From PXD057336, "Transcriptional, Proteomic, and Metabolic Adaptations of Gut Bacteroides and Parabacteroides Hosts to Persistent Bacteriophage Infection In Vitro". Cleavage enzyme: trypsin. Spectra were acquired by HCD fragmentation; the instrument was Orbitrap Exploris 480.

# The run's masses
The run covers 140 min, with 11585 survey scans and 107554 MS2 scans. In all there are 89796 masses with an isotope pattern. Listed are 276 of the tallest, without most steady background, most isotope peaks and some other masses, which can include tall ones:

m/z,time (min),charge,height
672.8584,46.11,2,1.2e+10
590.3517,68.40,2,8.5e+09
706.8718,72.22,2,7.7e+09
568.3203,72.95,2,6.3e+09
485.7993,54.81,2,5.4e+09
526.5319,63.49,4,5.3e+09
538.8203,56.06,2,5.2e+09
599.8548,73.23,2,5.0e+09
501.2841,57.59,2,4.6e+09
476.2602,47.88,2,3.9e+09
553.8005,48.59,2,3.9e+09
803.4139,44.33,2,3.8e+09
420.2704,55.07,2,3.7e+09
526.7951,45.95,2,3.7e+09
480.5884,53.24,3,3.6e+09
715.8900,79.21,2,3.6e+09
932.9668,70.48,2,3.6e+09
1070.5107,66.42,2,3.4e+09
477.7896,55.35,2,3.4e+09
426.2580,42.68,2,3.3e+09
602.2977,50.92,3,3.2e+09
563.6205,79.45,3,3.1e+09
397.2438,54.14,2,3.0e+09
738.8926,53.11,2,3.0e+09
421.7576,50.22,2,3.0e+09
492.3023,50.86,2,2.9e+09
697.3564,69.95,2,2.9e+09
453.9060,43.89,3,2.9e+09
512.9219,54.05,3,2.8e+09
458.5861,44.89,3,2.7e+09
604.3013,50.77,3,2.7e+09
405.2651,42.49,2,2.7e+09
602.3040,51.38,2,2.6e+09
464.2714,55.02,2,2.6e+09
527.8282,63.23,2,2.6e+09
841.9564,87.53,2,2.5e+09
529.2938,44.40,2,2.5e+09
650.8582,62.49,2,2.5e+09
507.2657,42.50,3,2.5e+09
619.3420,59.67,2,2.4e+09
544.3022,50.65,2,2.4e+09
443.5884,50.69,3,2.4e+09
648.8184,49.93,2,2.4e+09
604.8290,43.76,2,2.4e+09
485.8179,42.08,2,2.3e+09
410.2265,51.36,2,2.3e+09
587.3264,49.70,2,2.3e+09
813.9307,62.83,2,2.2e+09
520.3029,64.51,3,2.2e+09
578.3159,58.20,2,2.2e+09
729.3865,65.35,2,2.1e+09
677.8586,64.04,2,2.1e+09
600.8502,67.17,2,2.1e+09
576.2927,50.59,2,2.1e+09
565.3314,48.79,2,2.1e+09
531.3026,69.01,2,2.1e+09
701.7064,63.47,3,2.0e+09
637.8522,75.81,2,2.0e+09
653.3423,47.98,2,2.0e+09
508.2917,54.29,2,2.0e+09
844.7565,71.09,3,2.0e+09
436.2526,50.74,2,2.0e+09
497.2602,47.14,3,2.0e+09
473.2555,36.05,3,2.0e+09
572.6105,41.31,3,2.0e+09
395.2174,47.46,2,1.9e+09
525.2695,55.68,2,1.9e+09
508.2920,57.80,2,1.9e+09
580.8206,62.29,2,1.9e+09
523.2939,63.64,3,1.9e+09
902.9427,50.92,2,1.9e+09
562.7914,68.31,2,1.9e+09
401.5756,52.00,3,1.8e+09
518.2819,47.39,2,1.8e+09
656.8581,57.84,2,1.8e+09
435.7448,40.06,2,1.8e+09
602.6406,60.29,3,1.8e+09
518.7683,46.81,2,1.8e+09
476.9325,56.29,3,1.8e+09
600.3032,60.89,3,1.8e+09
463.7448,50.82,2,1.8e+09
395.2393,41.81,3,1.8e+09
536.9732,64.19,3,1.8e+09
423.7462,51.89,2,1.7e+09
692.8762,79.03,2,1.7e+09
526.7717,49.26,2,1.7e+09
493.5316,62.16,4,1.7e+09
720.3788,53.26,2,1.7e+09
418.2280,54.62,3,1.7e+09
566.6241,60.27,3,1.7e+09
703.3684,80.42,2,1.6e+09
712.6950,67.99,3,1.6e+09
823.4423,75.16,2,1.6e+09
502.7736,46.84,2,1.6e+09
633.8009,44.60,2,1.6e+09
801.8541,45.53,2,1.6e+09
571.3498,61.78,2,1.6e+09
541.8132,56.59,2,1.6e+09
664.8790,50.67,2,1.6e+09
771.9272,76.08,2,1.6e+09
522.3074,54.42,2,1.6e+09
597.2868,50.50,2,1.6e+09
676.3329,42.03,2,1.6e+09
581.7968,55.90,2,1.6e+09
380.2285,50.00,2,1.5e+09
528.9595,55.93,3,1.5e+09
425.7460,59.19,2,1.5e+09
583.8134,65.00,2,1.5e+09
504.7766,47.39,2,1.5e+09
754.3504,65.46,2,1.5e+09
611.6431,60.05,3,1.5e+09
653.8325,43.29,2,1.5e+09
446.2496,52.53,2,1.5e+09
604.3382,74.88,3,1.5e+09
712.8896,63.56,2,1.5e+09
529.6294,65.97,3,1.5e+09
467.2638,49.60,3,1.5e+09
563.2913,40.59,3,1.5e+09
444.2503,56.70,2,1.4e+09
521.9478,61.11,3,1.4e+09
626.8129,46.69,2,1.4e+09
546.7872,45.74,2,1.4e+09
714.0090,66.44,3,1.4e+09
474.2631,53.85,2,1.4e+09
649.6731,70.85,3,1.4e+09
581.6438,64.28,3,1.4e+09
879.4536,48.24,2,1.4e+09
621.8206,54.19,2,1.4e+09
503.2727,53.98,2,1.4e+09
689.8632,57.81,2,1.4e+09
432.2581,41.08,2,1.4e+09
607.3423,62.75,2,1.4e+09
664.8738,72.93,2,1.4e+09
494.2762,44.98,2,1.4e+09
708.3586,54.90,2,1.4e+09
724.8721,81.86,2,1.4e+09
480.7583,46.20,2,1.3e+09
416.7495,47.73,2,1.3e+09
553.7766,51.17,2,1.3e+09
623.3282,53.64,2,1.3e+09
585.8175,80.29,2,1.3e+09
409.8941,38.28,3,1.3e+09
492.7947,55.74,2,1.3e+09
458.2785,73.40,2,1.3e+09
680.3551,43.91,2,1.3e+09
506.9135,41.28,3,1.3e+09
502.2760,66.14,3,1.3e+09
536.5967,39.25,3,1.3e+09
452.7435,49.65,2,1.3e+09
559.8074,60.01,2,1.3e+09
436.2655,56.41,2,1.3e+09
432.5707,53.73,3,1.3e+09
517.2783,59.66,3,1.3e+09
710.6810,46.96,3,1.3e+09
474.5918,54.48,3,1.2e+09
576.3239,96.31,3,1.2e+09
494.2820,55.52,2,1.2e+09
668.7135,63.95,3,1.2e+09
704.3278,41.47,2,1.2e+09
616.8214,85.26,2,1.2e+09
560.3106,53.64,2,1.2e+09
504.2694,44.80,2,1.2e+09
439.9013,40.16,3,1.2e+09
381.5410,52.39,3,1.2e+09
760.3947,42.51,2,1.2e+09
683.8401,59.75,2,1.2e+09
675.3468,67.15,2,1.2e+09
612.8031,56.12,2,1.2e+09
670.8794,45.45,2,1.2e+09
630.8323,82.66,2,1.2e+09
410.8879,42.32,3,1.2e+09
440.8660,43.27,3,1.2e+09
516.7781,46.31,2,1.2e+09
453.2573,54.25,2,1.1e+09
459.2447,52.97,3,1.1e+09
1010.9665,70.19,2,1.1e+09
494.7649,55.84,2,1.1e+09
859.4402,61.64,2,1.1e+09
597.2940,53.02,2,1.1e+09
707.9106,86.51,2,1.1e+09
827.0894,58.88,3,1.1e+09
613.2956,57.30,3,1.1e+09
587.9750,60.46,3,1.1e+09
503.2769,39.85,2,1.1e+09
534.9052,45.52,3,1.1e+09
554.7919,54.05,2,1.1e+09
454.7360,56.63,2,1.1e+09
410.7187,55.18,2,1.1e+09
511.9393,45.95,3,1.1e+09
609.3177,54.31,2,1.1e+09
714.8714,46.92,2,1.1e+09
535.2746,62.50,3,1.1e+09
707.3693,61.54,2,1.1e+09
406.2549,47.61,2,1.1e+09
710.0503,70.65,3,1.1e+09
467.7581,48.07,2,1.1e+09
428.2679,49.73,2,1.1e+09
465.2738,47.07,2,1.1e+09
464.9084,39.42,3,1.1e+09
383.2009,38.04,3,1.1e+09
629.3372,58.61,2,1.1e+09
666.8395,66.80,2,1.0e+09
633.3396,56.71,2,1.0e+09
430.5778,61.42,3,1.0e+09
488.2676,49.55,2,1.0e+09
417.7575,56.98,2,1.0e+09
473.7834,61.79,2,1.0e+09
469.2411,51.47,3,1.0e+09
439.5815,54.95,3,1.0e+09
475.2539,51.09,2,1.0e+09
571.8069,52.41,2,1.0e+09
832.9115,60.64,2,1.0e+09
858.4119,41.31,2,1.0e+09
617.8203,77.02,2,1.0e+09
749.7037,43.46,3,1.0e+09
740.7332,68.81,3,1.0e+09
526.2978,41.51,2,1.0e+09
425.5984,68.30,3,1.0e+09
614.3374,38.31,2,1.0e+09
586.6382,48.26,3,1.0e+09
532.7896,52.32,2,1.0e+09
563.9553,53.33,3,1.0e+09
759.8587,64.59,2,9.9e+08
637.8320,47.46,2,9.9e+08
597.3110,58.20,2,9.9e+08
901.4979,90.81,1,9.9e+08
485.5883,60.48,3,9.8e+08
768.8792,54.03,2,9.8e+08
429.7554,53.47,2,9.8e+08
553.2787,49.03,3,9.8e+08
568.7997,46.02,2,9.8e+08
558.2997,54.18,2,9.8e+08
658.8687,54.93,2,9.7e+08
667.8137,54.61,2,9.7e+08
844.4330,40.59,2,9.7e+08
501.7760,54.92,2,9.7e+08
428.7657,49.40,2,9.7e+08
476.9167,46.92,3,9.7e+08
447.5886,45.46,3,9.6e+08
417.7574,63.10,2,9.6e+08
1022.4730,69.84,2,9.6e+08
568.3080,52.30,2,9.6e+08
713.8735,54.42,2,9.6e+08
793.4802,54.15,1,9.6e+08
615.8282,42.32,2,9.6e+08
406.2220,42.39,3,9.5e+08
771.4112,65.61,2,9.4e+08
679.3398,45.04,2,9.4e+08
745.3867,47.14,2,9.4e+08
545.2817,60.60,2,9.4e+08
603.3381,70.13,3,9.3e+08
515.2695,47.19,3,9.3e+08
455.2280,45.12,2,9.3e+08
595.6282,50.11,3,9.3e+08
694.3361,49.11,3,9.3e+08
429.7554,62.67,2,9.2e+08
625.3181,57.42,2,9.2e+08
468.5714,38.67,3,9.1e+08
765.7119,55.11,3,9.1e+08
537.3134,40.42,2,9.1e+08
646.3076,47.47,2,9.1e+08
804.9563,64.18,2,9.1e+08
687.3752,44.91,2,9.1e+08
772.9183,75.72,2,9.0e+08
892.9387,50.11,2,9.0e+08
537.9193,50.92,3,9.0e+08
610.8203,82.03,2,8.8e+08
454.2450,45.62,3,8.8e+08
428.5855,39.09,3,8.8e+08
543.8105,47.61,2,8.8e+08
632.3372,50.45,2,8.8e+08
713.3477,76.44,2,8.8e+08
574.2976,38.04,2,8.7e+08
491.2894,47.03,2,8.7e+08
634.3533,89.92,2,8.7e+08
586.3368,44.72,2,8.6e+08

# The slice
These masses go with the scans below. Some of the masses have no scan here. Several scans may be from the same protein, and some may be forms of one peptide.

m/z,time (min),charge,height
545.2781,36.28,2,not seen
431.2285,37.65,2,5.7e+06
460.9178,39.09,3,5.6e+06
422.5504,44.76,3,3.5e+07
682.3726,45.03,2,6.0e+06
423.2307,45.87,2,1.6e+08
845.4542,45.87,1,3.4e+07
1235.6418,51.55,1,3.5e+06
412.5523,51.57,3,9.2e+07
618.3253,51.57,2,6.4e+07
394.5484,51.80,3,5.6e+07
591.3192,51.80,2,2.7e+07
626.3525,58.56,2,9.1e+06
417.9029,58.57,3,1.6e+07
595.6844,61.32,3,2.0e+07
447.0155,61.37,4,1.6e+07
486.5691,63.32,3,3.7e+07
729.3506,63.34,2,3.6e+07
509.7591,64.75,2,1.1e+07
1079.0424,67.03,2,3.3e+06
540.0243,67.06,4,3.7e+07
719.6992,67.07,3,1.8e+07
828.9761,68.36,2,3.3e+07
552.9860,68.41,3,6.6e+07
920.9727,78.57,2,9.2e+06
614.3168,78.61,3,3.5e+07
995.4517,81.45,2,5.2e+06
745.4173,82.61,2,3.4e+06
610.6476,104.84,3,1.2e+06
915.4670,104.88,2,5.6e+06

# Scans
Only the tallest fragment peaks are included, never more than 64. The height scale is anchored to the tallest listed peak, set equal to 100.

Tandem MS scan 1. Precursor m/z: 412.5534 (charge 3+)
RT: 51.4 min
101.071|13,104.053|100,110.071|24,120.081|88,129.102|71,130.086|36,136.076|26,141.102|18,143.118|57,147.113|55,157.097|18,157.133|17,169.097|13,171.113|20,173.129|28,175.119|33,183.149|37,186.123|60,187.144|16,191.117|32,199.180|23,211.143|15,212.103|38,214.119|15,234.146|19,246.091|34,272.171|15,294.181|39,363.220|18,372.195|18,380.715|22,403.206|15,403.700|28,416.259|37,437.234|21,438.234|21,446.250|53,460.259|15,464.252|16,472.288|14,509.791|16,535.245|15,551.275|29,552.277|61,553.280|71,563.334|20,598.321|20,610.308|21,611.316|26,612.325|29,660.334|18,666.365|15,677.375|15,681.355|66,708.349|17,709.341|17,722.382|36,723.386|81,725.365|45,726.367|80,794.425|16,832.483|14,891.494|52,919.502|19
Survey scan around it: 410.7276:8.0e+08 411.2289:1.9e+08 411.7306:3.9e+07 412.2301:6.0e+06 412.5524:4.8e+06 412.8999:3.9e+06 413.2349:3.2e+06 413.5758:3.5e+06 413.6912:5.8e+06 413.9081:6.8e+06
Sequence: MNVPISGKDFK
Match probability: 0.99
Not ruled out: none found
Ion assignments:
- 104.053: M immonium
- 120.081: F immonium
- 129.102: y1-H2O
- 130.086: y1-NH3
- 147.113: y1
- 246.091: b2
- 294.181: y2
- 446.250: y8++
- 598.321: int. PISGKD
- 681.355: y6
- 891.494: y8

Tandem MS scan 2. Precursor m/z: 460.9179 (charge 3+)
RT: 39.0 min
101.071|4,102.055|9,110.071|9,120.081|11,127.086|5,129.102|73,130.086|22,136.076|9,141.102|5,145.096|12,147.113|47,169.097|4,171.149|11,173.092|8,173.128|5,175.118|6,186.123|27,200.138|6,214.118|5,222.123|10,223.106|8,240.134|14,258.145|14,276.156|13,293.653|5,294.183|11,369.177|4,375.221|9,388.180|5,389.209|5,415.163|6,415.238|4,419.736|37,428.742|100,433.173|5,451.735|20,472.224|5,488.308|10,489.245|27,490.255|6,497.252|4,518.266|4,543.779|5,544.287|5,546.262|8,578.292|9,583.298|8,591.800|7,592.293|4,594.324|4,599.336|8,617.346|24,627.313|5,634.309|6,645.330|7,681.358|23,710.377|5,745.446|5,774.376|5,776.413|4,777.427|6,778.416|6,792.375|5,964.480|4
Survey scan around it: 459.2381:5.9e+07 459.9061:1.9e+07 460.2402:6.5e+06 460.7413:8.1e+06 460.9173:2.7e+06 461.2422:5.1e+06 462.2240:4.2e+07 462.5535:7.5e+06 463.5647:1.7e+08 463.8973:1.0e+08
Sequence: KM(ox)NVPISGKDFK selected as M+1
Match probability: 0.99
Not ruled out: none found
Ion assignments:
- 120.081: F immonium
- 129.102: y1-H2O
- 130.086: y1-NH3
- 147.113: y1
- 240.134: int. ISG-H2O
- 258.145: int. ISG
- 293.653: b5++
- 294.183: y2
- 388.180: int. SGKD
- 389.209: y7-NH3++
- 472.224: b4-NH3
- 489.245: b4
- 543.779: b10++
- 544.287: y10-NH3++
- 594.324: y5
- 681.358: y6
- 777.427: y7-NH3

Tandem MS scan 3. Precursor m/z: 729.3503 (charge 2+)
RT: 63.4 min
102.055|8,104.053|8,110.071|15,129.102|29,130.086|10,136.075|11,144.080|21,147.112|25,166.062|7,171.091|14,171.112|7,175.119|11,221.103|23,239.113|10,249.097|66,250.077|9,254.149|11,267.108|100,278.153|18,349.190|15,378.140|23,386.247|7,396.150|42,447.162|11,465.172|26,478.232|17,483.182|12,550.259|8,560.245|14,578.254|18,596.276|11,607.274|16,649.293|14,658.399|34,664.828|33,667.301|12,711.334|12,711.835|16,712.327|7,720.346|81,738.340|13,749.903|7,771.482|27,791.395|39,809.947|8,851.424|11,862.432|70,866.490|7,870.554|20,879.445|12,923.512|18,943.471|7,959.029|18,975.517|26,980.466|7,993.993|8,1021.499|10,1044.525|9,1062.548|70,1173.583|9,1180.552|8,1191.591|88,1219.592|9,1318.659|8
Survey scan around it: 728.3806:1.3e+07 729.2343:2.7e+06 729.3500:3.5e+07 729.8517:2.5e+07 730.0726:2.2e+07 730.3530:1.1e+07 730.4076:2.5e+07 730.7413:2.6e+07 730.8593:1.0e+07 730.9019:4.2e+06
Sequence: EHESLAALEEAMK
Match probability: 0.99
Not ruled out: none found
Ion assignments:
- 102.055: a1
- 104.053: M immonium
- 110.071: H immonium
- 129.102: y1-H2O
- 130.086: y1-NH3
- 147.112: y1
- 239.113: a2
- 249.097: b2-H2O
- 267.108: b2
- 278.153: y2
- 349.190: y3
- 378.140: b3-H2O
- 396.150: b3
- 465.172: b4-H2O
- 478.232: y4
- 483.182: b4
- 578.254: b5-H2O
- 607.274: y5
- 649.293: b6-H2O
- 664.828: y12++
- 667.301: b6
- 738.340: b7
- 791.395: y7
- 851.424: b8
- 862.432: y8
- 975.517: y9
- 980.466: b9
- 1062.548: y10
- 1173.583: y11-H2O
- 1180.552: b11
- 1191.591: y11
Likely also present: ASLANLNEKDYVVIGQGIKR (3+), giving y1 175.119, y6 658.399, y7 771.482, y8 870.554, b11 1219.592, b12 1318.659

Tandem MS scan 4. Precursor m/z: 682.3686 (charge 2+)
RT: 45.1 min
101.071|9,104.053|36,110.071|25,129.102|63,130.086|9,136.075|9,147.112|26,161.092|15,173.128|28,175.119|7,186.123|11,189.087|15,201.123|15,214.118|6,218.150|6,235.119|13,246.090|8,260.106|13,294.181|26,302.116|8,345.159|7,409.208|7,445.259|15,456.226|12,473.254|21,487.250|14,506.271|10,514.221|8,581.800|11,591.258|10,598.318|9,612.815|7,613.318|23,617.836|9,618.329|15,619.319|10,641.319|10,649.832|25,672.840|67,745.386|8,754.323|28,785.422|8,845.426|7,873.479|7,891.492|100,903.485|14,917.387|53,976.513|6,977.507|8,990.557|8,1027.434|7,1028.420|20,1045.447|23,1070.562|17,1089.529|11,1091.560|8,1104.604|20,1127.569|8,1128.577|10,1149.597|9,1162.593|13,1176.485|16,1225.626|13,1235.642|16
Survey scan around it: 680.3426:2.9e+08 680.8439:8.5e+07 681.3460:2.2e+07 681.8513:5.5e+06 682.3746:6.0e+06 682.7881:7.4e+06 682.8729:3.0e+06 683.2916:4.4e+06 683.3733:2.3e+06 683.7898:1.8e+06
Relative to scan 1, the neutral mass is about 128.08 Da heavier. Recurring here: scan 1's y1, y2 and y8.
Sequence: KMNVPISGKDFK
Match probability: 0.90
Not ruled out: none found
Ion assignments:
- 104.053: M immonium
- 129.102: y1-H2O
- 130.086: y1-NH3
- 147.112: y1
- 294.181: y2
- 345.159: int. MNV
- 409.208: y3
- 445.259: a4
- 456.226: b4-NH3
- 473.254: b4
- 598.318: int. PISGKD
- 618.329: y11++
- 873.479: y8-H2O
- 891.492: y8
- 990.557: y9
- 1070.562: b10
- 1104.604: y10
- 1235.642: y11
Likely also present: TSMQYYDEEAK (2+), giving b2 189.087, y2 218.150, y5 591.258, y6 754.323, y7 917.387, y8 1045.447, y9 1176.485

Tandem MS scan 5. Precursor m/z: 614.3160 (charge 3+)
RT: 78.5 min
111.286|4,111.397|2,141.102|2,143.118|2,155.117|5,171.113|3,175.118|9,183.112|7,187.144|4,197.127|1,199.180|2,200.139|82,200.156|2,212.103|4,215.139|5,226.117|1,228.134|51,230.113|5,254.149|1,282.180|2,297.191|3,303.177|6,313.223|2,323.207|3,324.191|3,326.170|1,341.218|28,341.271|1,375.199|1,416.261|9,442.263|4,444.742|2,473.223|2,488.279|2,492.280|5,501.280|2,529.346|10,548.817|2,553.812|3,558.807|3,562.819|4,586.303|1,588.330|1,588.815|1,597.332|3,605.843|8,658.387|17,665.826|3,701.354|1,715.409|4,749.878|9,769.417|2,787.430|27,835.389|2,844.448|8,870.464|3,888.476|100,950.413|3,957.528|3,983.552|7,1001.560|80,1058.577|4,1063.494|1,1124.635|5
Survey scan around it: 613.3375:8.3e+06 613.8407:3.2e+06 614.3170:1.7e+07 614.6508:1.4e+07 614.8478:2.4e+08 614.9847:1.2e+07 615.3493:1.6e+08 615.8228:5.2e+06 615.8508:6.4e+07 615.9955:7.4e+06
Sequence: AGTLPAGPLIDLC(cam)YSHR
Match probability: 0.90
Not ruled out: none found
Ion assignments:
- 175.118: y1
- 212.103: b3-H2O
- 230.113: b3
- 665.826: y11++
- 701.354: y12++
- 749.878: y13++
- 835.389: y6
- 950.413: y7
- 1063.494: y8
Likely also present: NLLTEEILQR (2+), giving b2 228.134, y2 303.177, b3 341.218, y3 416.261, b4 442.263, y4 529.346, y5 658.387, y6 787.430, y7 888.476, y8 1001.560

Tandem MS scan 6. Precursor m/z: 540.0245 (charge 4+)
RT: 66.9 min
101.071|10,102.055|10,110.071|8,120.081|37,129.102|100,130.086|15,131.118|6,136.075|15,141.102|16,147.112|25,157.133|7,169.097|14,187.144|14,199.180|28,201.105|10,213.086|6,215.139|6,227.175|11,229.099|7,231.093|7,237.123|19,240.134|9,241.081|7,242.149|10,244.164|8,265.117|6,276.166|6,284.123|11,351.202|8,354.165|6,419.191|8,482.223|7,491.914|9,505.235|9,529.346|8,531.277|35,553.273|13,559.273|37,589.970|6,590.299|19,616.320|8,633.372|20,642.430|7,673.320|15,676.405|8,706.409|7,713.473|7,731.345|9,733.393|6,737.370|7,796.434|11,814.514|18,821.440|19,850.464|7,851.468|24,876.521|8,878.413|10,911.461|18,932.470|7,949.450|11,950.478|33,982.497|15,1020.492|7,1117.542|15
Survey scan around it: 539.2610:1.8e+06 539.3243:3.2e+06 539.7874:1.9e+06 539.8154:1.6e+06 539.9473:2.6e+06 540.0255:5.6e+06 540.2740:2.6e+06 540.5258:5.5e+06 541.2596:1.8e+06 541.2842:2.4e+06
Sequence: EELQAIKPMPAAFDHNFAK
Match probability: 0.99
Not ruled out: none found
Ion assignments:
- 101.071: Q immonium
- 102.055: a1
- 110.071: H immonium
- 120.081: F immonium
- 129.102: y1-H2O
- 130.086: y1-NH3
- 147.112: y1
- 240.134: y4++
- 241.081: b2-H2O
- 354.165: b3-H2O
- 482.223: b4-H2O
- 491.914: y13+++
- 559.273: y10++
- 616.320: y5
- 673.320: y12++
- 731.345: y6
- 737.370: y13++
- 878.413: y7
- 949.450: y8
- 1020.492: y9
- 1117.542: y10

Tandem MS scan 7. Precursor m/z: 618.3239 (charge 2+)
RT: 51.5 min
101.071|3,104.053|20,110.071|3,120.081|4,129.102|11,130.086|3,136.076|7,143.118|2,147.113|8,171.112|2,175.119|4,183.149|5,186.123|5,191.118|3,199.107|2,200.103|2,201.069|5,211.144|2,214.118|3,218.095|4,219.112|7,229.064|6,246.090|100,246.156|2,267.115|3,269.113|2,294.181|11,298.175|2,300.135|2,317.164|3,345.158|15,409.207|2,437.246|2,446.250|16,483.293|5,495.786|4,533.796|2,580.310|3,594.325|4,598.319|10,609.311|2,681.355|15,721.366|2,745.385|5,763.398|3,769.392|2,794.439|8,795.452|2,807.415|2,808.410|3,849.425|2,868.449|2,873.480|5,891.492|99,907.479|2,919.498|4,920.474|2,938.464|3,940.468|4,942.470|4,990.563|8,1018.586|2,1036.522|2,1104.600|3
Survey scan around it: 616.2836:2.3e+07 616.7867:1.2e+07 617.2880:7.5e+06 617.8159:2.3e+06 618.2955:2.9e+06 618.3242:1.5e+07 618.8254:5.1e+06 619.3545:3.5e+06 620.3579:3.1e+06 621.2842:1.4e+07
The same neutral mass as scan 1, at another charge and at about the same time. Recurring here: scan 1's b2, y1, y2, y6, y8 and y8++.
Sequence: MNVPISGKDFK
Match probability: 0.99
Not ruled out: none found
Ion assignments:
- 104.053: M immonium
- 120.081: F immonium
- 129.102: y1-H2O
- 130.086: y1-NH3
- 147.113: y1
- 183.149: int. PI-CO
- 186.123: int. GK
- 211.144: int. PI
- 214.118: int. NV
- 218.095: a2
- 229.064: b2-NH3
- 246.090: b2
- 294.181: y2
- 298.175: int. PIS
- 317.164: a3
- 345.158: b3
- 409.207: y3
- 437.246: y8-H2O++
- 446.250: y8++
- 483.293: int. PISGK
- 495.786: y9++
- 594.325: y5
- 598.319: int. PISGKD
- 681.355: y6
- 794.439: y7
- 873.480: y8-H2O
- 891.492: y8
- 942.470: b9
- 990.563: y9
- 1104.600: y10

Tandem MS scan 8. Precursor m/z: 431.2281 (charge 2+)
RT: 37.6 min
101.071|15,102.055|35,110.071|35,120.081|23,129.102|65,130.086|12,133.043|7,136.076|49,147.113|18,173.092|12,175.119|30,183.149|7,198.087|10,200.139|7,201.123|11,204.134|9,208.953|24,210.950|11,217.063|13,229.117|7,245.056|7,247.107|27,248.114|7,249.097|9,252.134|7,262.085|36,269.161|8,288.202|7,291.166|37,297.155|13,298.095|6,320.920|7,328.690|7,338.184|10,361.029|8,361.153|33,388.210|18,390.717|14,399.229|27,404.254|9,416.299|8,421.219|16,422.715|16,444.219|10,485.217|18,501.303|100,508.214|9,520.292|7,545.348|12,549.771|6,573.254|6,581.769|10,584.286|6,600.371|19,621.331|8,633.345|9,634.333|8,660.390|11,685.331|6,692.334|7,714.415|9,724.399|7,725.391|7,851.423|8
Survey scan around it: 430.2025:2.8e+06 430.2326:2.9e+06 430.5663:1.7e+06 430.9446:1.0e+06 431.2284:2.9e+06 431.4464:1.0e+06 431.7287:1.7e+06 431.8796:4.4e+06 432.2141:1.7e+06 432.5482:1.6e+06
Sequence: M(ox)NVPISGK
Match probability: 0.99
Not ruled out: none found
Ion assignments:
- 129.102: y1-H2O
- 130.086: y1-NH3
- 147.113: y1
- 198.087: b2-CH4SO
- 204.134: y2
- 245.056: b2-NH3
- 262.085: b2
- 291.166: y3
- 297.155: b3-CH4SO
- 361.153: b3
- 399.229: p-CH4SO++
- 404.254: y4
- 422.715: p-NH3++
- 501.303: y5
- 600.371: y6
- 714.415: y7

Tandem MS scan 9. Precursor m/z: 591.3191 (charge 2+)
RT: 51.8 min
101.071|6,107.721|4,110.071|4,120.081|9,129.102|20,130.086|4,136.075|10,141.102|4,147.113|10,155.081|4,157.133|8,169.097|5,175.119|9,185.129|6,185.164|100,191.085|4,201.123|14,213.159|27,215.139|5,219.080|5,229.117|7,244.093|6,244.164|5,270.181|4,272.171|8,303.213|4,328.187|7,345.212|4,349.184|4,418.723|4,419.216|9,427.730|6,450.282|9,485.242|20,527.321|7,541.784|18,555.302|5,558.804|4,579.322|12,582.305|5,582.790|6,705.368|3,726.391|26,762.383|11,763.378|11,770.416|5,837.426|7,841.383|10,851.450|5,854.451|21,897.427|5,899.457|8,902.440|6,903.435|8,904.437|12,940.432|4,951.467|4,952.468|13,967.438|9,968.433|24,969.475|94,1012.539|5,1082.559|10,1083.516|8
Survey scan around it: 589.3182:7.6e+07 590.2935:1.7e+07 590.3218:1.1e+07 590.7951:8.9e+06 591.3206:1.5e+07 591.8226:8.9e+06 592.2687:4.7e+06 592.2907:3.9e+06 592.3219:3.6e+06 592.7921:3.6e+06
Sequence: VIDQFEFRK
Match probability: 0.99
Not ruled out: none found
Ion assignments:
- 101.071: Q immonium
- 120.081: F immonium
- 129.102: y1-H2O
- 130.086: y1-NH3
- 147.113: y1
- 185.164: a2
- 201.123: int. ID-CO
- 213.159: b2
- 229.117: int. ID
- 244.093: int. DQ
- 303.213: y2
- 328.187: b3
- 418.723: y6-H2O++
- 419.216: y6-NH3++
- 427.730: y6++
- 450.282: y3
- 485.242: y7++
- 541.784: y8++
- 579.322: y4
- 726.391: y5
- 837.426: y6-NH3
- 854.451: y6
- 951.467: y7-H2O
- 969.475: y7
- 1082.559: y8

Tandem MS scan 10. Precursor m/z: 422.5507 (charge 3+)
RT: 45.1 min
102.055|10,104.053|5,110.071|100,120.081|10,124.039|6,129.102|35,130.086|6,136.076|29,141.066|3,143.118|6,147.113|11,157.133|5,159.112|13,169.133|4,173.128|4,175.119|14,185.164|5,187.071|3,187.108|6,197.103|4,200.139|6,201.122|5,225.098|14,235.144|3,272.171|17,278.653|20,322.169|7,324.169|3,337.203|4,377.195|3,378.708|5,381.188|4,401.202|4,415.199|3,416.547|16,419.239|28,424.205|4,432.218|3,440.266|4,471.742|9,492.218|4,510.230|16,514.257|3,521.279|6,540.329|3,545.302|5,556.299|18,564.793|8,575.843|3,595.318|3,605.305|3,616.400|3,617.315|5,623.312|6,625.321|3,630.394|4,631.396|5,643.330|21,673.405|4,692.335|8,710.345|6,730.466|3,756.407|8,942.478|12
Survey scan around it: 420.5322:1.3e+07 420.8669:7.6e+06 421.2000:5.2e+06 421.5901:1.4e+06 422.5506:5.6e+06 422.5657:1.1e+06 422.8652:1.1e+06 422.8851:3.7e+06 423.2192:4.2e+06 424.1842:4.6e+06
Sequence: HSVGELSHFPR
Match probability: 0.99
Not ruled out: none found
Ion assignments:
- 102.055: E immonium
- 110.071: H immonium
- 120.081: F immonium
- 159.112: int. SV-CO
- 173.128: int. LS-CO
- 175.119: y1
- 187.071: int. GE
- 187.108: int. SV
- 197.103: a2
- 201.122: int. LS
- 225.098: b2
- 272.171: y2
- 278.653: y4++
- 322.169: y5++
- 324.169: b3
- 378.708: y6++
- 381.188: b4
- 415.199: b8-H2O++
- 416.547: p-H2O+++
- 419.239: y3
- 424.205: b8++
- 471.742: y8++
- 492.218: b5-H2O
- 510.230: b5
- 521.279: y9++
- 556.299: y4
- 564.793: y10++
- 595.318: a6
- 605.305: b6-H2O
- 623.312: b6
- 625.321: y5-H2O
- 643.330: y5
- 692.335: b7-H2O
- 710.345: b7
- 756.407: y6
- 942.478: y8

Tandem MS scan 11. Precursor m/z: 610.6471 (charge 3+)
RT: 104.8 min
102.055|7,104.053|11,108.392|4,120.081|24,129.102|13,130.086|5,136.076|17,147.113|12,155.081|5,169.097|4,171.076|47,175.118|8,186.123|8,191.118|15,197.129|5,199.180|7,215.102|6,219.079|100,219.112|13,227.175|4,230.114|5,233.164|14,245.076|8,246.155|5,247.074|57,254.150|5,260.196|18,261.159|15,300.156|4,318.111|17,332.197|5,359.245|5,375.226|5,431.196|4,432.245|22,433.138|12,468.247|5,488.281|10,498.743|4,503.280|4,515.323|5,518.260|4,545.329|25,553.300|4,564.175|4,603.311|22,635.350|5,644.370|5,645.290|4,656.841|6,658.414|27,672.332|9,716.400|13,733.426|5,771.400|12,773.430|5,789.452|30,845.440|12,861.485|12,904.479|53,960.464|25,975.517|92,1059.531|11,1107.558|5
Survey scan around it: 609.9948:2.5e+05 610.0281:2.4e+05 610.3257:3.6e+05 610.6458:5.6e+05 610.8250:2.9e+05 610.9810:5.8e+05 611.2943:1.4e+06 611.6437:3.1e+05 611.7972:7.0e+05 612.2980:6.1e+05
Sequence: AFIADPGVVDELDEIAR
Match probability: 0.99
Not ruled out: none found
Ion assignments:
- 102.055: E immonium
- 120.081: F immonium
- 175.118: y1
- 191.118: a2
- 219.112: b2
- 246.155: y2
- 254.150: int. PGV
- 300.156: int. IAD
- 332.197: b3
- 359.245: y3
- 468.247: int. PGVVD
- 488.281: y4
- 518.260: b5
- 603.311: y5
- 656.841: y12++
- 672.332: b7
- 716.400: y6
- 771.400: b8
- 845.440: y7
- 960.464: y8
- 1059.531: y9
Likely also present: DMADMLLGDIK (2+), giving y1 147.113, b2 247.074, y2 260.196, b3 318.111, y3 375.226, y4 432.245, b4 433.138, y5 545.329, b5 564.175, y6 658.414, y7 789.452, y8 904.479, y9 975.517

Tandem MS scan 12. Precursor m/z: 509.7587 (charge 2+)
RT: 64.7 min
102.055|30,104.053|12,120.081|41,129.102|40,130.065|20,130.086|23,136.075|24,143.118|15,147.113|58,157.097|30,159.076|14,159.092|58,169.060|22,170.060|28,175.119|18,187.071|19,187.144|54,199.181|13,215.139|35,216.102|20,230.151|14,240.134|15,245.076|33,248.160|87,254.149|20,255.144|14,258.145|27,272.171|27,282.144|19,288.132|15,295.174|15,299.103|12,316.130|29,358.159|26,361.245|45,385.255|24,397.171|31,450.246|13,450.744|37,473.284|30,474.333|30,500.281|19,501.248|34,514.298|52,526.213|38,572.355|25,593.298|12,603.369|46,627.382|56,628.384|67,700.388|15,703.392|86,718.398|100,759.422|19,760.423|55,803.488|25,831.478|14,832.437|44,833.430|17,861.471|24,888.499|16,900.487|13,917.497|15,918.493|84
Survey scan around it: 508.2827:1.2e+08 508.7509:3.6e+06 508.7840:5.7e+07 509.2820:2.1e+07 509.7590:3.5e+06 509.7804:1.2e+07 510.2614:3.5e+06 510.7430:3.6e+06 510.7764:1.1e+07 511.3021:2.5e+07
Sequence: WEMVGQLR
Match probability: 0.99
Not ruled out: none found
Ion assignments:
- 102.055: E immonium
- 104.053: M immonium
- 159.092: W immonium
- 175.119: y1
- 288.132: a2
- 316.130: b2
- 473.284: y4
- 501.248: p-NH3++
- 572.355: y5
- 703.392: y6
- 832.437: y7
Likely also present: EGLDEIITK (2+), giving y1 147.113, b2 187.071, y2 248.160, y3 361.245, y4 474.333, y5 603.369, y6 718.398, y7 831.478, y8 888.499

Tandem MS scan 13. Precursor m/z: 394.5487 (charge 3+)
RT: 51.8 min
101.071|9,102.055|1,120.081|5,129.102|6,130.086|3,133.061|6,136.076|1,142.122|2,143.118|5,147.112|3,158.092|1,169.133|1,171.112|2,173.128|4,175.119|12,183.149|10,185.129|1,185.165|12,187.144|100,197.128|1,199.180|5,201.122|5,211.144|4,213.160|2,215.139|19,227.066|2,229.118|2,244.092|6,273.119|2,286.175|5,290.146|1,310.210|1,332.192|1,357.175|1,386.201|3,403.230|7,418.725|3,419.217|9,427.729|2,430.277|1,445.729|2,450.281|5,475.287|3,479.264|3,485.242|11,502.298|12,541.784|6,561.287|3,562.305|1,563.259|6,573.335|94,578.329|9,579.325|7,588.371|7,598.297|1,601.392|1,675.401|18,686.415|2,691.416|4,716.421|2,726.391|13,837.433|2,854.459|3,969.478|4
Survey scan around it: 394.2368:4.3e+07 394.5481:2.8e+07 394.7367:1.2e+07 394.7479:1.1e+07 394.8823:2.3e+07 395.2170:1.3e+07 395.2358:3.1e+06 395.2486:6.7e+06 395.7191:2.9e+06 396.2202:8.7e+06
The same neutral mass as scan 9, at another charge and at about the same time. Recurring here: that scan's y3, y4, y5, y6, y6++, y7, y7++ and y8++.
Sequence: VIDQFEFRK
Match probability: 0.99
Not ruled out: none found
Ion assignments:
- 101.071: Q immonium
- 102.055: E immonium
- 120.081: F immonium
- 129.102: y1-H2O
- 130.086: y1-NH3
- 147.112: y1
- 185.165: a2
- 213.160: b2
- 418.725: y6-H2O++
- 419.217: y6-NH3++
- 427.729: y6++
- 450.281: y3
- 485.242: y7++
- 541.784: y8++
- 579.325: y4
- 726.391: y5
- 854.459: y6
- 969.478: y7

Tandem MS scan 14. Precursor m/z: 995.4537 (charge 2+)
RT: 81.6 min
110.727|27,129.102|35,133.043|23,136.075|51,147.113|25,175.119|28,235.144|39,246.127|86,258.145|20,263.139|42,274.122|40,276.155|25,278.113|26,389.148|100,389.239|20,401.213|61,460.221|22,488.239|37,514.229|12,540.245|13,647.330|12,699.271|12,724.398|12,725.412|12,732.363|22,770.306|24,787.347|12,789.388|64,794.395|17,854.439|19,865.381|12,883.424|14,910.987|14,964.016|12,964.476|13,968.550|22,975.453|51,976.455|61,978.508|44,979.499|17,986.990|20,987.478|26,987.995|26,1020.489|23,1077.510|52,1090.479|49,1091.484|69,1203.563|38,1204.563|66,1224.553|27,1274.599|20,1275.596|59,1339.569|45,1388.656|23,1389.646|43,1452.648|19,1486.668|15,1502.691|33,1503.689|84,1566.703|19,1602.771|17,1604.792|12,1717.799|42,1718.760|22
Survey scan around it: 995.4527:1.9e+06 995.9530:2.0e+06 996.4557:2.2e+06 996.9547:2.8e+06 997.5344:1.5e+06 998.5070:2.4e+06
Sequence: C(cam)IDVNNALDGEGPFSPER
Match probability: 0.99
Not ruled out: none found
Ion assignments:
- 133.043: a1
- 175.119: y1
- 246.127: a2
- 274.122: b2
- 389.148: b3
- 401.213: y3
- 699.271: b6-NH3
- 732.363: y6
- 770.306: b7-NH3
- 787.347: b7
- 789.388: y7
- 975.453: y9
- 976.455: y9 13C
- 1090.479: y10
- 1203.563: y11
- 1274.599: y12
- 1502.691: y14

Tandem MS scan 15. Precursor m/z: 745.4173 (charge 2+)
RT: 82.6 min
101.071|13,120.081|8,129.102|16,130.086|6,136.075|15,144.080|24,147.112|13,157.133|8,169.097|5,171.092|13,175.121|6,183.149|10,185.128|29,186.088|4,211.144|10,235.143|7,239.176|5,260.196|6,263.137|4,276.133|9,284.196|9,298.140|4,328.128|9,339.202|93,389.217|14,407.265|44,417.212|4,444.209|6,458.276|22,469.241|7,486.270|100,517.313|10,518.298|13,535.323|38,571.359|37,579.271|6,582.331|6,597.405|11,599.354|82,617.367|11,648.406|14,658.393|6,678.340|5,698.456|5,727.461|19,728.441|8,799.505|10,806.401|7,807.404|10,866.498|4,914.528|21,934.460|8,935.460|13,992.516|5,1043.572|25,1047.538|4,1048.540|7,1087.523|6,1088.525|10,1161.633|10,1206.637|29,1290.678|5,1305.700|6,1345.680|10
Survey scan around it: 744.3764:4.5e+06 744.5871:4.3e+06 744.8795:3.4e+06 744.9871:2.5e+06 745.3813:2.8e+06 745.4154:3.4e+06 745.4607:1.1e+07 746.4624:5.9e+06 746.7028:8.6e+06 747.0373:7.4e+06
Sequence: IAVYEDTTPLLVR
Match probability: 0.99
Not ruled out: none found
Ion assignments:
- 136.075: Y immonium
- 157.133: a2
- 175.121: y1
- 185.128: b2
- 284.196: b3
- 597.405: y5
- 698.456: y6
- 799.505: y7
- 914.528: y8
- 1043.572: y9
- 1206.637: y10
- 1305.700: y11

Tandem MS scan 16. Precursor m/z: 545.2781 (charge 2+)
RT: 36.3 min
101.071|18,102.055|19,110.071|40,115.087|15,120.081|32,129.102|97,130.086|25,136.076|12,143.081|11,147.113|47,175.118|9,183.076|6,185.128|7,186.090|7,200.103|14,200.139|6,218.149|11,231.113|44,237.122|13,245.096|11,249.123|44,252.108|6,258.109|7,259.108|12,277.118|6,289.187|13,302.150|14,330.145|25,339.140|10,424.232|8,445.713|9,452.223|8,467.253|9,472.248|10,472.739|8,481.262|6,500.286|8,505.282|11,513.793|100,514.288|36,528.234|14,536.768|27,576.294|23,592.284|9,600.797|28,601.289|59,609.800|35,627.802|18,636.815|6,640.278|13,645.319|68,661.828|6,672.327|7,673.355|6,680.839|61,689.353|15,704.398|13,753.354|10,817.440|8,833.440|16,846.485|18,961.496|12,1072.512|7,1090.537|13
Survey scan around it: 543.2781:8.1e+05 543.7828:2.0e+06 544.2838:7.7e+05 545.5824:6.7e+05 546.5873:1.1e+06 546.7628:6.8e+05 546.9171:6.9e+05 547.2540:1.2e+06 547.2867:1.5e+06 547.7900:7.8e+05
Sequence: QAEQAISQSK
Match probability: 0.40
Not ruled out: another sequence or form, 0.60
Ion assignments:
- 101.071: a1
- 102.055: E immonium
- 129.102: y1-H2O
- 130.086: y1-NH3
- 147.113: y1
- 183.076: b2-NH3
- 200.103: b2
- 472.248: y9-H2O++
- 472.739: y9-NH3++
- 528.234: b5
- 536.768: p-NH3++
- 961.496: y9
Likely also present: EFAAQEQEKSAEAAK (3+), giving y2 218.149, b2 277.118, y3 289.187, y7 704.398, y8 833.440, y10 1090.537

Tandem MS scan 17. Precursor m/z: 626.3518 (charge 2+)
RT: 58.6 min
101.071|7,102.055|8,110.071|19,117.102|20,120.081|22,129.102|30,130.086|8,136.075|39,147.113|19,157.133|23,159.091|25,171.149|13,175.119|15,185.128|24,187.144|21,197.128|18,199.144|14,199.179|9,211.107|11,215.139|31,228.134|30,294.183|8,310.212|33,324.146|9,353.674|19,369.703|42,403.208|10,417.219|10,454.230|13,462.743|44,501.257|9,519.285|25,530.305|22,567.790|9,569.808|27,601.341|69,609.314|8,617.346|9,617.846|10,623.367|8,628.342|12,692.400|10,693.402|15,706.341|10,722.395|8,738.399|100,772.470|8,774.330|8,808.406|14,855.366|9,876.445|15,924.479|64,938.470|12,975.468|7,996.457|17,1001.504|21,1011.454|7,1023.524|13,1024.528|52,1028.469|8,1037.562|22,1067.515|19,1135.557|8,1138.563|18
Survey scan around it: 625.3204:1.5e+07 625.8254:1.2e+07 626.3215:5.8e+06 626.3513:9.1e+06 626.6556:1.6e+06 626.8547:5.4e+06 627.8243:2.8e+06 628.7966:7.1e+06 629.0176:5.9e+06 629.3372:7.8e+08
Sequence: ITIWHALNQR
Match probability: 0.99
Not ruled out: none found
Ion assignments:
- 101.071: Q immonium
- 110.071: H immonium
- 157.133: int. AL-CO
- 159.091: W immonium
- 175.119: y1
- 185.128: int. AL
- 187.144: a2
- 197.128: b2-H2O
- 215.139: b2
- 228.134: int. LN
- 310.212: b3-H2O
- 324.146: int. WH
- 369.703: y6++
- 417.219: y3
- 454.230: y7-NH3++
- 462.743: y7++
- 519.285: y8++
- 530.305: y4
- 569.808: y9++
- 601.341: y5
- 617.346: p-H2O++
- 617.846: p-H2O++ 13C
- 722.395: b6
- 738.399: y6
- 924.479: y7
- 1037.562: y8

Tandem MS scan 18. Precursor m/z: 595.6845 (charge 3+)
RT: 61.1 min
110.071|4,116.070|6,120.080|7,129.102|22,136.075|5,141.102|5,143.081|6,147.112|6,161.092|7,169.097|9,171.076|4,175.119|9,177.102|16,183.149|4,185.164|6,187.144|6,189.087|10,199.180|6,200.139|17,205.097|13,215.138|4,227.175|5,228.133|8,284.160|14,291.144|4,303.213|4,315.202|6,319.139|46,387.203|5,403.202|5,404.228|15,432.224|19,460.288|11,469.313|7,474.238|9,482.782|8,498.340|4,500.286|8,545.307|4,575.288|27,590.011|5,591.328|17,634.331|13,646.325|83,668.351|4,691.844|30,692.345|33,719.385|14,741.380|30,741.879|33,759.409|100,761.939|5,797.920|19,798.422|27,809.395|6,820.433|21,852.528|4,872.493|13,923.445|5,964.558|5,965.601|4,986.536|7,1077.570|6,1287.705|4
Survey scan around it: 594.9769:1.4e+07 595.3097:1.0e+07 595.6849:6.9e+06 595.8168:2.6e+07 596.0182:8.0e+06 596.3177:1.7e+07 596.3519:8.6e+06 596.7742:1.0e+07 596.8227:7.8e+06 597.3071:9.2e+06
Sequence: KGLAKPIGSITQMATIR
Match probability: 0.90
Not ruled out: none found
Ion assignments:
- 141.102: b3-H2O++
- 169.097: b2-NH3
- 175.119: y1
- 460.288: y4
- 498.340: b5
- 590.011: p-NH3+++
- 591.328: y5
- 719.385: y6
- 820.433: y7
- 852.528: b9
- 1077.570: y10
- 1287.705: y12
Likely also present: GFNIIATANNR (2+), giving b2 205.097, b3 319.139, y3 403.202, b4 432.224, y4 474.238, b5 545.307, y5 575.288, y6 646.325, y7 759.409, y8 872.493, y9 986.536

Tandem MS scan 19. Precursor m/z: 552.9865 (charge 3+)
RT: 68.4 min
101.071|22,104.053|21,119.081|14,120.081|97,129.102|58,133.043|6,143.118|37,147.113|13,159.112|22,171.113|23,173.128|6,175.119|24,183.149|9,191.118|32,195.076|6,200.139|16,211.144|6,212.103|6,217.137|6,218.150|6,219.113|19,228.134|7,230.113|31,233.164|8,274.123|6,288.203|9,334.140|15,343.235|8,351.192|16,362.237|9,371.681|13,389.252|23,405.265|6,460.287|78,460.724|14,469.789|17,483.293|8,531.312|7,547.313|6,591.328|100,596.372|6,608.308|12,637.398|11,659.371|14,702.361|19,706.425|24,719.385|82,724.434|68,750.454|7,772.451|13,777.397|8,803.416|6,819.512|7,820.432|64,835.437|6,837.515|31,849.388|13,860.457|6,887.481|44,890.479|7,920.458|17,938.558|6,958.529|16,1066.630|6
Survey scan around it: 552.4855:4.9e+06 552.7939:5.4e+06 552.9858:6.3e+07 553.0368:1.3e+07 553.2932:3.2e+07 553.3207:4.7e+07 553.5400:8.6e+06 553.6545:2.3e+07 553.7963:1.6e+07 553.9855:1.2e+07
Compared with scan 18, this peptide measures about 128.09 Da lighter. Shared peaks include scan 18's y1, y4, y5, y6 and y7. Shifted by that mass: scan 18's b9 to 724.434 (b8 here).
Sequence: GLAKPIGSITQMATIR
Match probability: 0.99
Not ruled out: none found
Ion assignments:
- 101.071: Q immonium
- 104.053: M immonium
- 143.118: a2
- 171.113: b2
- 175.119: y1
- 183.149: int. PI-CO
- 200.139: int. AK
- 211.144: int. PI
- 212.103: int. TQ-H2O
- 230.113: int. TQ
- 288.203: y2
- 351.192: y6-H2O++
- 389.252: y3
- 460.287: y4
- 469.789: b10++
- 547.313: p-NH3+++
- 591.328: y5
- 637.398: b7
- 702.361: y6-NH3
- 706.425: b8-H2O
- 719.385: y6
- 724.434: b8
- 803.416: y7-NH3
- 819.512: b9-H2O
- 820.432: y7
- 837.515: b9
- 938.558: b10
- 1066.630: b11
Likely also present: FADLQEALAK (2+), giving y1 147.113, y2 218.150, b2 219.113, b3 334.140, y5 531.312, y6 659.371, y7 772.451, y8 887.481

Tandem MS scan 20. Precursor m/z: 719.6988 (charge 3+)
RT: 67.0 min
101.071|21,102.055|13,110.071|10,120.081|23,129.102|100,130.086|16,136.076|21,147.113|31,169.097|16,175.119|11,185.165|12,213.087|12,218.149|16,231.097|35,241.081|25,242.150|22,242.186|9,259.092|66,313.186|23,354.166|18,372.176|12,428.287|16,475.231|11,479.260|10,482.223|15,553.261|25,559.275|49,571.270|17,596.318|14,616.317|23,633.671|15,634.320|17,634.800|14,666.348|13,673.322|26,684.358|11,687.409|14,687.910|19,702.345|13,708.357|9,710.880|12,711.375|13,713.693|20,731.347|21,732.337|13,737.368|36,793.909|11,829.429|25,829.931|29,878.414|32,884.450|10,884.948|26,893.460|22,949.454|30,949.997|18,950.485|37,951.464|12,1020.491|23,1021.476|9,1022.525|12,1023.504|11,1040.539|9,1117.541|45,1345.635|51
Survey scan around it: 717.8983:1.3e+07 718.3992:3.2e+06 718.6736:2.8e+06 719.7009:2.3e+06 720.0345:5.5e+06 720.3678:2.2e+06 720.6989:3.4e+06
Same neutral mass as scan 6, in a different charge state and at about the same time. Shared peaks include that scan's y6, y7, y8, y9, y10, y10++, y12++ and y13++.
Sequence: EELQAIKPMPAAFDHNFAK
Match probability: 0.99
Not ruled out: none found
Ion assignments:
- 101.071: Q immonium
- 102.055: a1
- 110.071: H immonium
- 120.081: F immonium
- 129.102: y1-H2O
- 130.086: y1-NH3
- 147.113: y1
- 169.097: int. PA
- 218.149: y2
- 231.097: a2
- 241.081: b2-H2O
- 242.150: int. LQ
- 242.186: int. IK
- 259.092: b2
- 313.186: int. LQA
- 354.166: b3-H2O
- 372.176: b3
- 475.231: y8++
- 479.260: y4
- 482.223: b4-H2O
- 553.261: b5-H2O
- 559.275: y10++
- 571.270: b5
- 616.317: y5
- 633.671: y17+++
- 666.348: b6-H2O
- 673.322: y12++
- 684.358: b6
- 713.693: p-H2O+++
- 731.347: y6
- 737.368: y13++
- 793.909: y14++
- 829.429: y15++
- 829.931: y15++ 13C
- 878.414: y7
- 884.450: y16-H2O++
- 884.948: y16-NH3++
- 893.460: y16++
- 949.454: y8
- 949.997: y17++
- 1020.491: y9
- 1022.525: b9-H2O
- 1040.539: b9
- 1117.541: y10
- 1345.635: y12

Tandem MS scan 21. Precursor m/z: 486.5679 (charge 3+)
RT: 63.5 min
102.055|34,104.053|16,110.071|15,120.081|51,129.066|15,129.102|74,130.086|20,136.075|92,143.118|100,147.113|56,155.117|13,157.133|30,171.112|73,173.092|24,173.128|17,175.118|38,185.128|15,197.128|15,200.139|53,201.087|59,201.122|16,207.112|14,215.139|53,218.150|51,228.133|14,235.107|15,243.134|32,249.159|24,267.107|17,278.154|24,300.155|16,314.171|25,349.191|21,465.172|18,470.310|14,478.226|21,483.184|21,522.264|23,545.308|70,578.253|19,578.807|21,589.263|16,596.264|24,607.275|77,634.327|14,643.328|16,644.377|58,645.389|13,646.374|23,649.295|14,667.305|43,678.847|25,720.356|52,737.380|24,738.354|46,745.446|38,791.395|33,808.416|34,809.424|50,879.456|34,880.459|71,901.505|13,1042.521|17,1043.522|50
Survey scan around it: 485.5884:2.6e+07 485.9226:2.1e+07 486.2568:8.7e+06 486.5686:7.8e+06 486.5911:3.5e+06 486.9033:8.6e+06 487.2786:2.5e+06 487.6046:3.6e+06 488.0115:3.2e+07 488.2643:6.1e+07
The same neutral mass as scan 3, in a different charge state and at about the same time. Recurring here: that scan's b4, b6, y1, y2, y3, y4, y5 and y7.
Sequence: EHESLAALEEAMK
Match probability: 0.99
Not ruled out: none found
Ion assignments:
- 102.055: a1
- 104.053: M immonium
- 110.071: H immonium
- 129.102: y1-H2O
- 130.086: y1-NH3
- 147.113: y1
- 267.107: b2
- 278.154: y2
- 314.171: int. ALE
- 349.191: y3
- 465.172: b4-H2O
- 478.226: y4
- 483.184: b4
- 578.253: b5-H2O
- 589.263: y5-H2O
- 596.264: b5
- 607.275: y5
- 649.295: b6-H2O
- 667.305: b6
- 720.356: y6
- 791.395: y7
Likely also present: VAELYAAFEKDAK (3+), giving b2 171.112, y2 218.150, b3 300.155, y6 737.380, y7 808.416, y8 879.456, y9 1042.521

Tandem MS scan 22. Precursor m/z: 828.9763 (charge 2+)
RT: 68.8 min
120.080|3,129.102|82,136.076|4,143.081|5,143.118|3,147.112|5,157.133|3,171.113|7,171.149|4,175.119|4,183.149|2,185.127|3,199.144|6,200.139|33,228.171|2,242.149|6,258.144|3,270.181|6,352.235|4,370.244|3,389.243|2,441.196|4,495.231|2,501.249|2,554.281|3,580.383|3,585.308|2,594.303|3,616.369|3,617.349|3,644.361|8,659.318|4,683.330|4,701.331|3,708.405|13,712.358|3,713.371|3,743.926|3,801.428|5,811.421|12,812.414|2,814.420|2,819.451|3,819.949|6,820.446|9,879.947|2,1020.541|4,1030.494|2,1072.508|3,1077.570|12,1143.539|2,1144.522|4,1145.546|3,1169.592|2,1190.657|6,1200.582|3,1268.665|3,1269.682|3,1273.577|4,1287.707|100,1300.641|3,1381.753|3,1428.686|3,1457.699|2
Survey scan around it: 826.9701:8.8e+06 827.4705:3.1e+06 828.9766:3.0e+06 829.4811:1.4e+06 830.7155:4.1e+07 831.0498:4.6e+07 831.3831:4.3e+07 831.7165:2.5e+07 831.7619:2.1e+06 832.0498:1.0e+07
Same neutral mass as scan 19, at another charge and at about the same time. Recurring here: that scan's b2, y1, y3 and y7.
Sequence: GLAKPIGSITQMATIR
Match probability: 0.95
Not ruled out: none found
Ion assignments:
- 143.118: a2
- 157.133: int. LA-CO
- 171.113: b2
- 175.119: y1
- 185.127: int. LA
- 200.139: int. AK
- 242.149: b3
- 258.144: int. IGS
- 352.235: b4-H2O
- 370.244: b4
- 389.243: y3
- 580.383: b6
- 644.361: y12++
- 708.405: y13++
- 743.926: y14++
- 820.446: y7
- 1020.541: y9
- 1077.570: y10
- 1190.657: y11
- 1269.682: y12-H2O
- 1287.707: y12

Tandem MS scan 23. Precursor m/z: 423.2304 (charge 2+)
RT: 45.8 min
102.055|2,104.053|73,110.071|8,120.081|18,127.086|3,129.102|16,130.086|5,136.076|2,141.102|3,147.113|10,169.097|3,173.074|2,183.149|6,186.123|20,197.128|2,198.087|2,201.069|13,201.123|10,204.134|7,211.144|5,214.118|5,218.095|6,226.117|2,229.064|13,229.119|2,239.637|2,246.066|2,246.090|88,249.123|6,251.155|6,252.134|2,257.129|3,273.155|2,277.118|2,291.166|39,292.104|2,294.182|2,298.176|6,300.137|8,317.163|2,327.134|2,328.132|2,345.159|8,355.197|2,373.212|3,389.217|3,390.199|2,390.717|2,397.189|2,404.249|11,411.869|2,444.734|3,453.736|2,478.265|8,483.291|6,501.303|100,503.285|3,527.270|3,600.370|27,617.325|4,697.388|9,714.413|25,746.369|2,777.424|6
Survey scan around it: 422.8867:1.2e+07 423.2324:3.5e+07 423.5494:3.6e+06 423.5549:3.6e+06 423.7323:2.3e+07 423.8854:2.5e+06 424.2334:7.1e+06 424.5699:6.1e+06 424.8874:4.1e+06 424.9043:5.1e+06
Compared with scan 8, this peptide measures about 16.00 Da lighter. Shared peaks include scan 8's y1, y2, y3, y4, y5, y6 and y7. Moved by the same mass: scan 8's b2 to 246.090, b3 to 345.159.
Sequence: MNVPISGK
Match probability: 0.99
Not ruled out: none found
Ion assignments:
- 104.053: M immonium
- 129.102: y1-H2O
- 130.086: y1-NH3
- 147.113: y1
- 183.149: int. PI-CO
- 186.123: y2-H2O
- 197.128: int. VP
- 201.123: int. IS
- 204.134: y2
- 211.144: int. PI
- 214.118: int. NV
- 218.095: a2
- 229.064: b2-NH3
- 246.090: b2
- 251.155: y5++
- 273.155: y3-H2O
- 291.166: y3
- 298.176: int. PIS
- 317.163: a3
- 328.132: b3-NH3
- 345.159: b3
- 355.197: int. PISG
- 404.249: y4
- 483.291: y5-H2O
- 501.303: y5
- 600.370: y6
- 697.388: y7-NH3
- 714.413: y7

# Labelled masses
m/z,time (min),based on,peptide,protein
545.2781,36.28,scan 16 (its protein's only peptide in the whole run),QAEQAISQSK (only a guess),"PRTRC system protein E (A0AAX3QM00), if the peptide is right (rests on one peptide)"
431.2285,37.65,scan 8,M(ox)NVPISGK,Inositol-3-phosphate synthase (A0AAQ0LKY9)
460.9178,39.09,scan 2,KM(ox)NVPISGKDFK selected as M+1,Inositol-3-phosphate synthase (A0AAQ0LKY9)
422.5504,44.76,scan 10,HSVGELSHFPR,buk
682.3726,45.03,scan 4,KMNVPISGKDFK,Inositol-3-phosphate synthase (A0AAQ0LKY9)
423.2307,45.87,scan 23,MNVPISGK,Inositol-3-phosphate synthase (A0AAQ0LKY9)
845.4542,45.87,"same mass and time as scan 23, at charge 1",MNVPISGK,Inositol-3-phosphate synthase (A0AAQ0LKY9)
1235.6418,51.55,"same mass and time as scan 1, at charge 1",MNVPISGKDFK,Inositol-3-phosphate synthase (A0AAQ0LKY9)
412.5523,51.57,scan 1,MNVPISGKDFK,Inositol-3-phosphate synthase (A0AAQ0LKY9)
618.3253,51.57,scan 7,MNVPISGKDFK,Inositol-3-phosphate synthase (A0AAQ0LKY9)
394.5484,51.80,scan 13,VIDQFEFRK,buk
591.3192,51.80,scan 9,VIDQFEFRK,buk
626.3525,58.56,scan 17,ITIWHALNQR,buk
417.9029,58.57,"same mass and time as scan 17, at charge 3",ITIWHALNQR,buk
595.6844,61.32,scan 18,KGLAKPIGSITQMATIR,Inositol-3-phosphate synthase (A0AAQ0LKY9)
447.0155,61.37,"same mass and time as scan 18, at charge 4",KGLAKPIGSITQMATIR,Inositol-3-phosphate synthase (A0AAQ0LKY9)
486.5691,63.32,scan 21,EHESLAALEEAMK,Inositol-3-phosphate synthase (A0AAQ0LKY9)
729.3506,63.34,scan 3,EHESLAALEEAMK,Inositol-3-phosphate synthase (A0AAQ0LKY9)
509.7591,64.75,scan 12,WEMVGQLR,Inositol-3-phosphate synthase (A0AAQ0LKY9)
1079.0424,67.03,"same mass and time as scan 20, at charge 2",EELQAIKPMPAAFDHNFAK,Inositol-3-phosphate synthase (A0AAQ0LKY9)
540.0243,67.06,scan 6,EELQAIKPMPAAFDHNFAK,Inositol-3-phosphate synthase (A0AAQ0LKY9)
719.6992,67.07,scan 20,EELQAIKPMPAAFDHNFAK,Inositol-3-phosphate synthase (A0AAQ0LKY9)
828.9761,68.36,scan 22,GLAKPIGSITQMATIR,Inositol-3-phosphate synthase (A0AAQ0LKY9)
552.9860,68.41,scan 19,GLAKPIGSITQMATIR,Inositol-3-phosphate synthase (A0AAQ0LKY9)
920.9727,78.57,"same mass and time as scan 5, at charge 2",AGTLPAGPLIDLC(cam)YSHR,buk
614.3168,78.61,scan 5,AGTLPAGPLIDLC(cam)YSHR,buk
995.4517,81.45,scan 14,C(cam)IDVNNALDGEGPFSPER,buk
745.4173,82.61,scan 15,IAVYEDTTPLLVR,buk
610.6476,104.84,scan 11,AFIADPGVVDELDEIAR,buk
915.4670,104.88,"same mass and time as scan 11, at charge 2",AFIADPGVVDELDEIAR,buk

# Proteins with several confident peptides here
- Scans 1, 2, 3, 4, 6, 7, 8, 12, 18, 19, 20, 21, 22 and 23: 8 peptides of Inositol-3-phosphate synthase (DWX27_18600, A0AAQ0LKY9, Bacteroides intestinalis). These scans cover residues 36-52, 105-123, 137-144, 176-188 and 232-243 of its 429 residues.
- Scans 5, 9, 10, 11, 13, 14, 15 and 17: 7 peptides of Probable butyrate kinase (buk, A0A412P576, Bacteroides intestinalis). These scans cover residues 15-27, 31-50, 122-138, 148-157 and 202-236 of its 360 residues.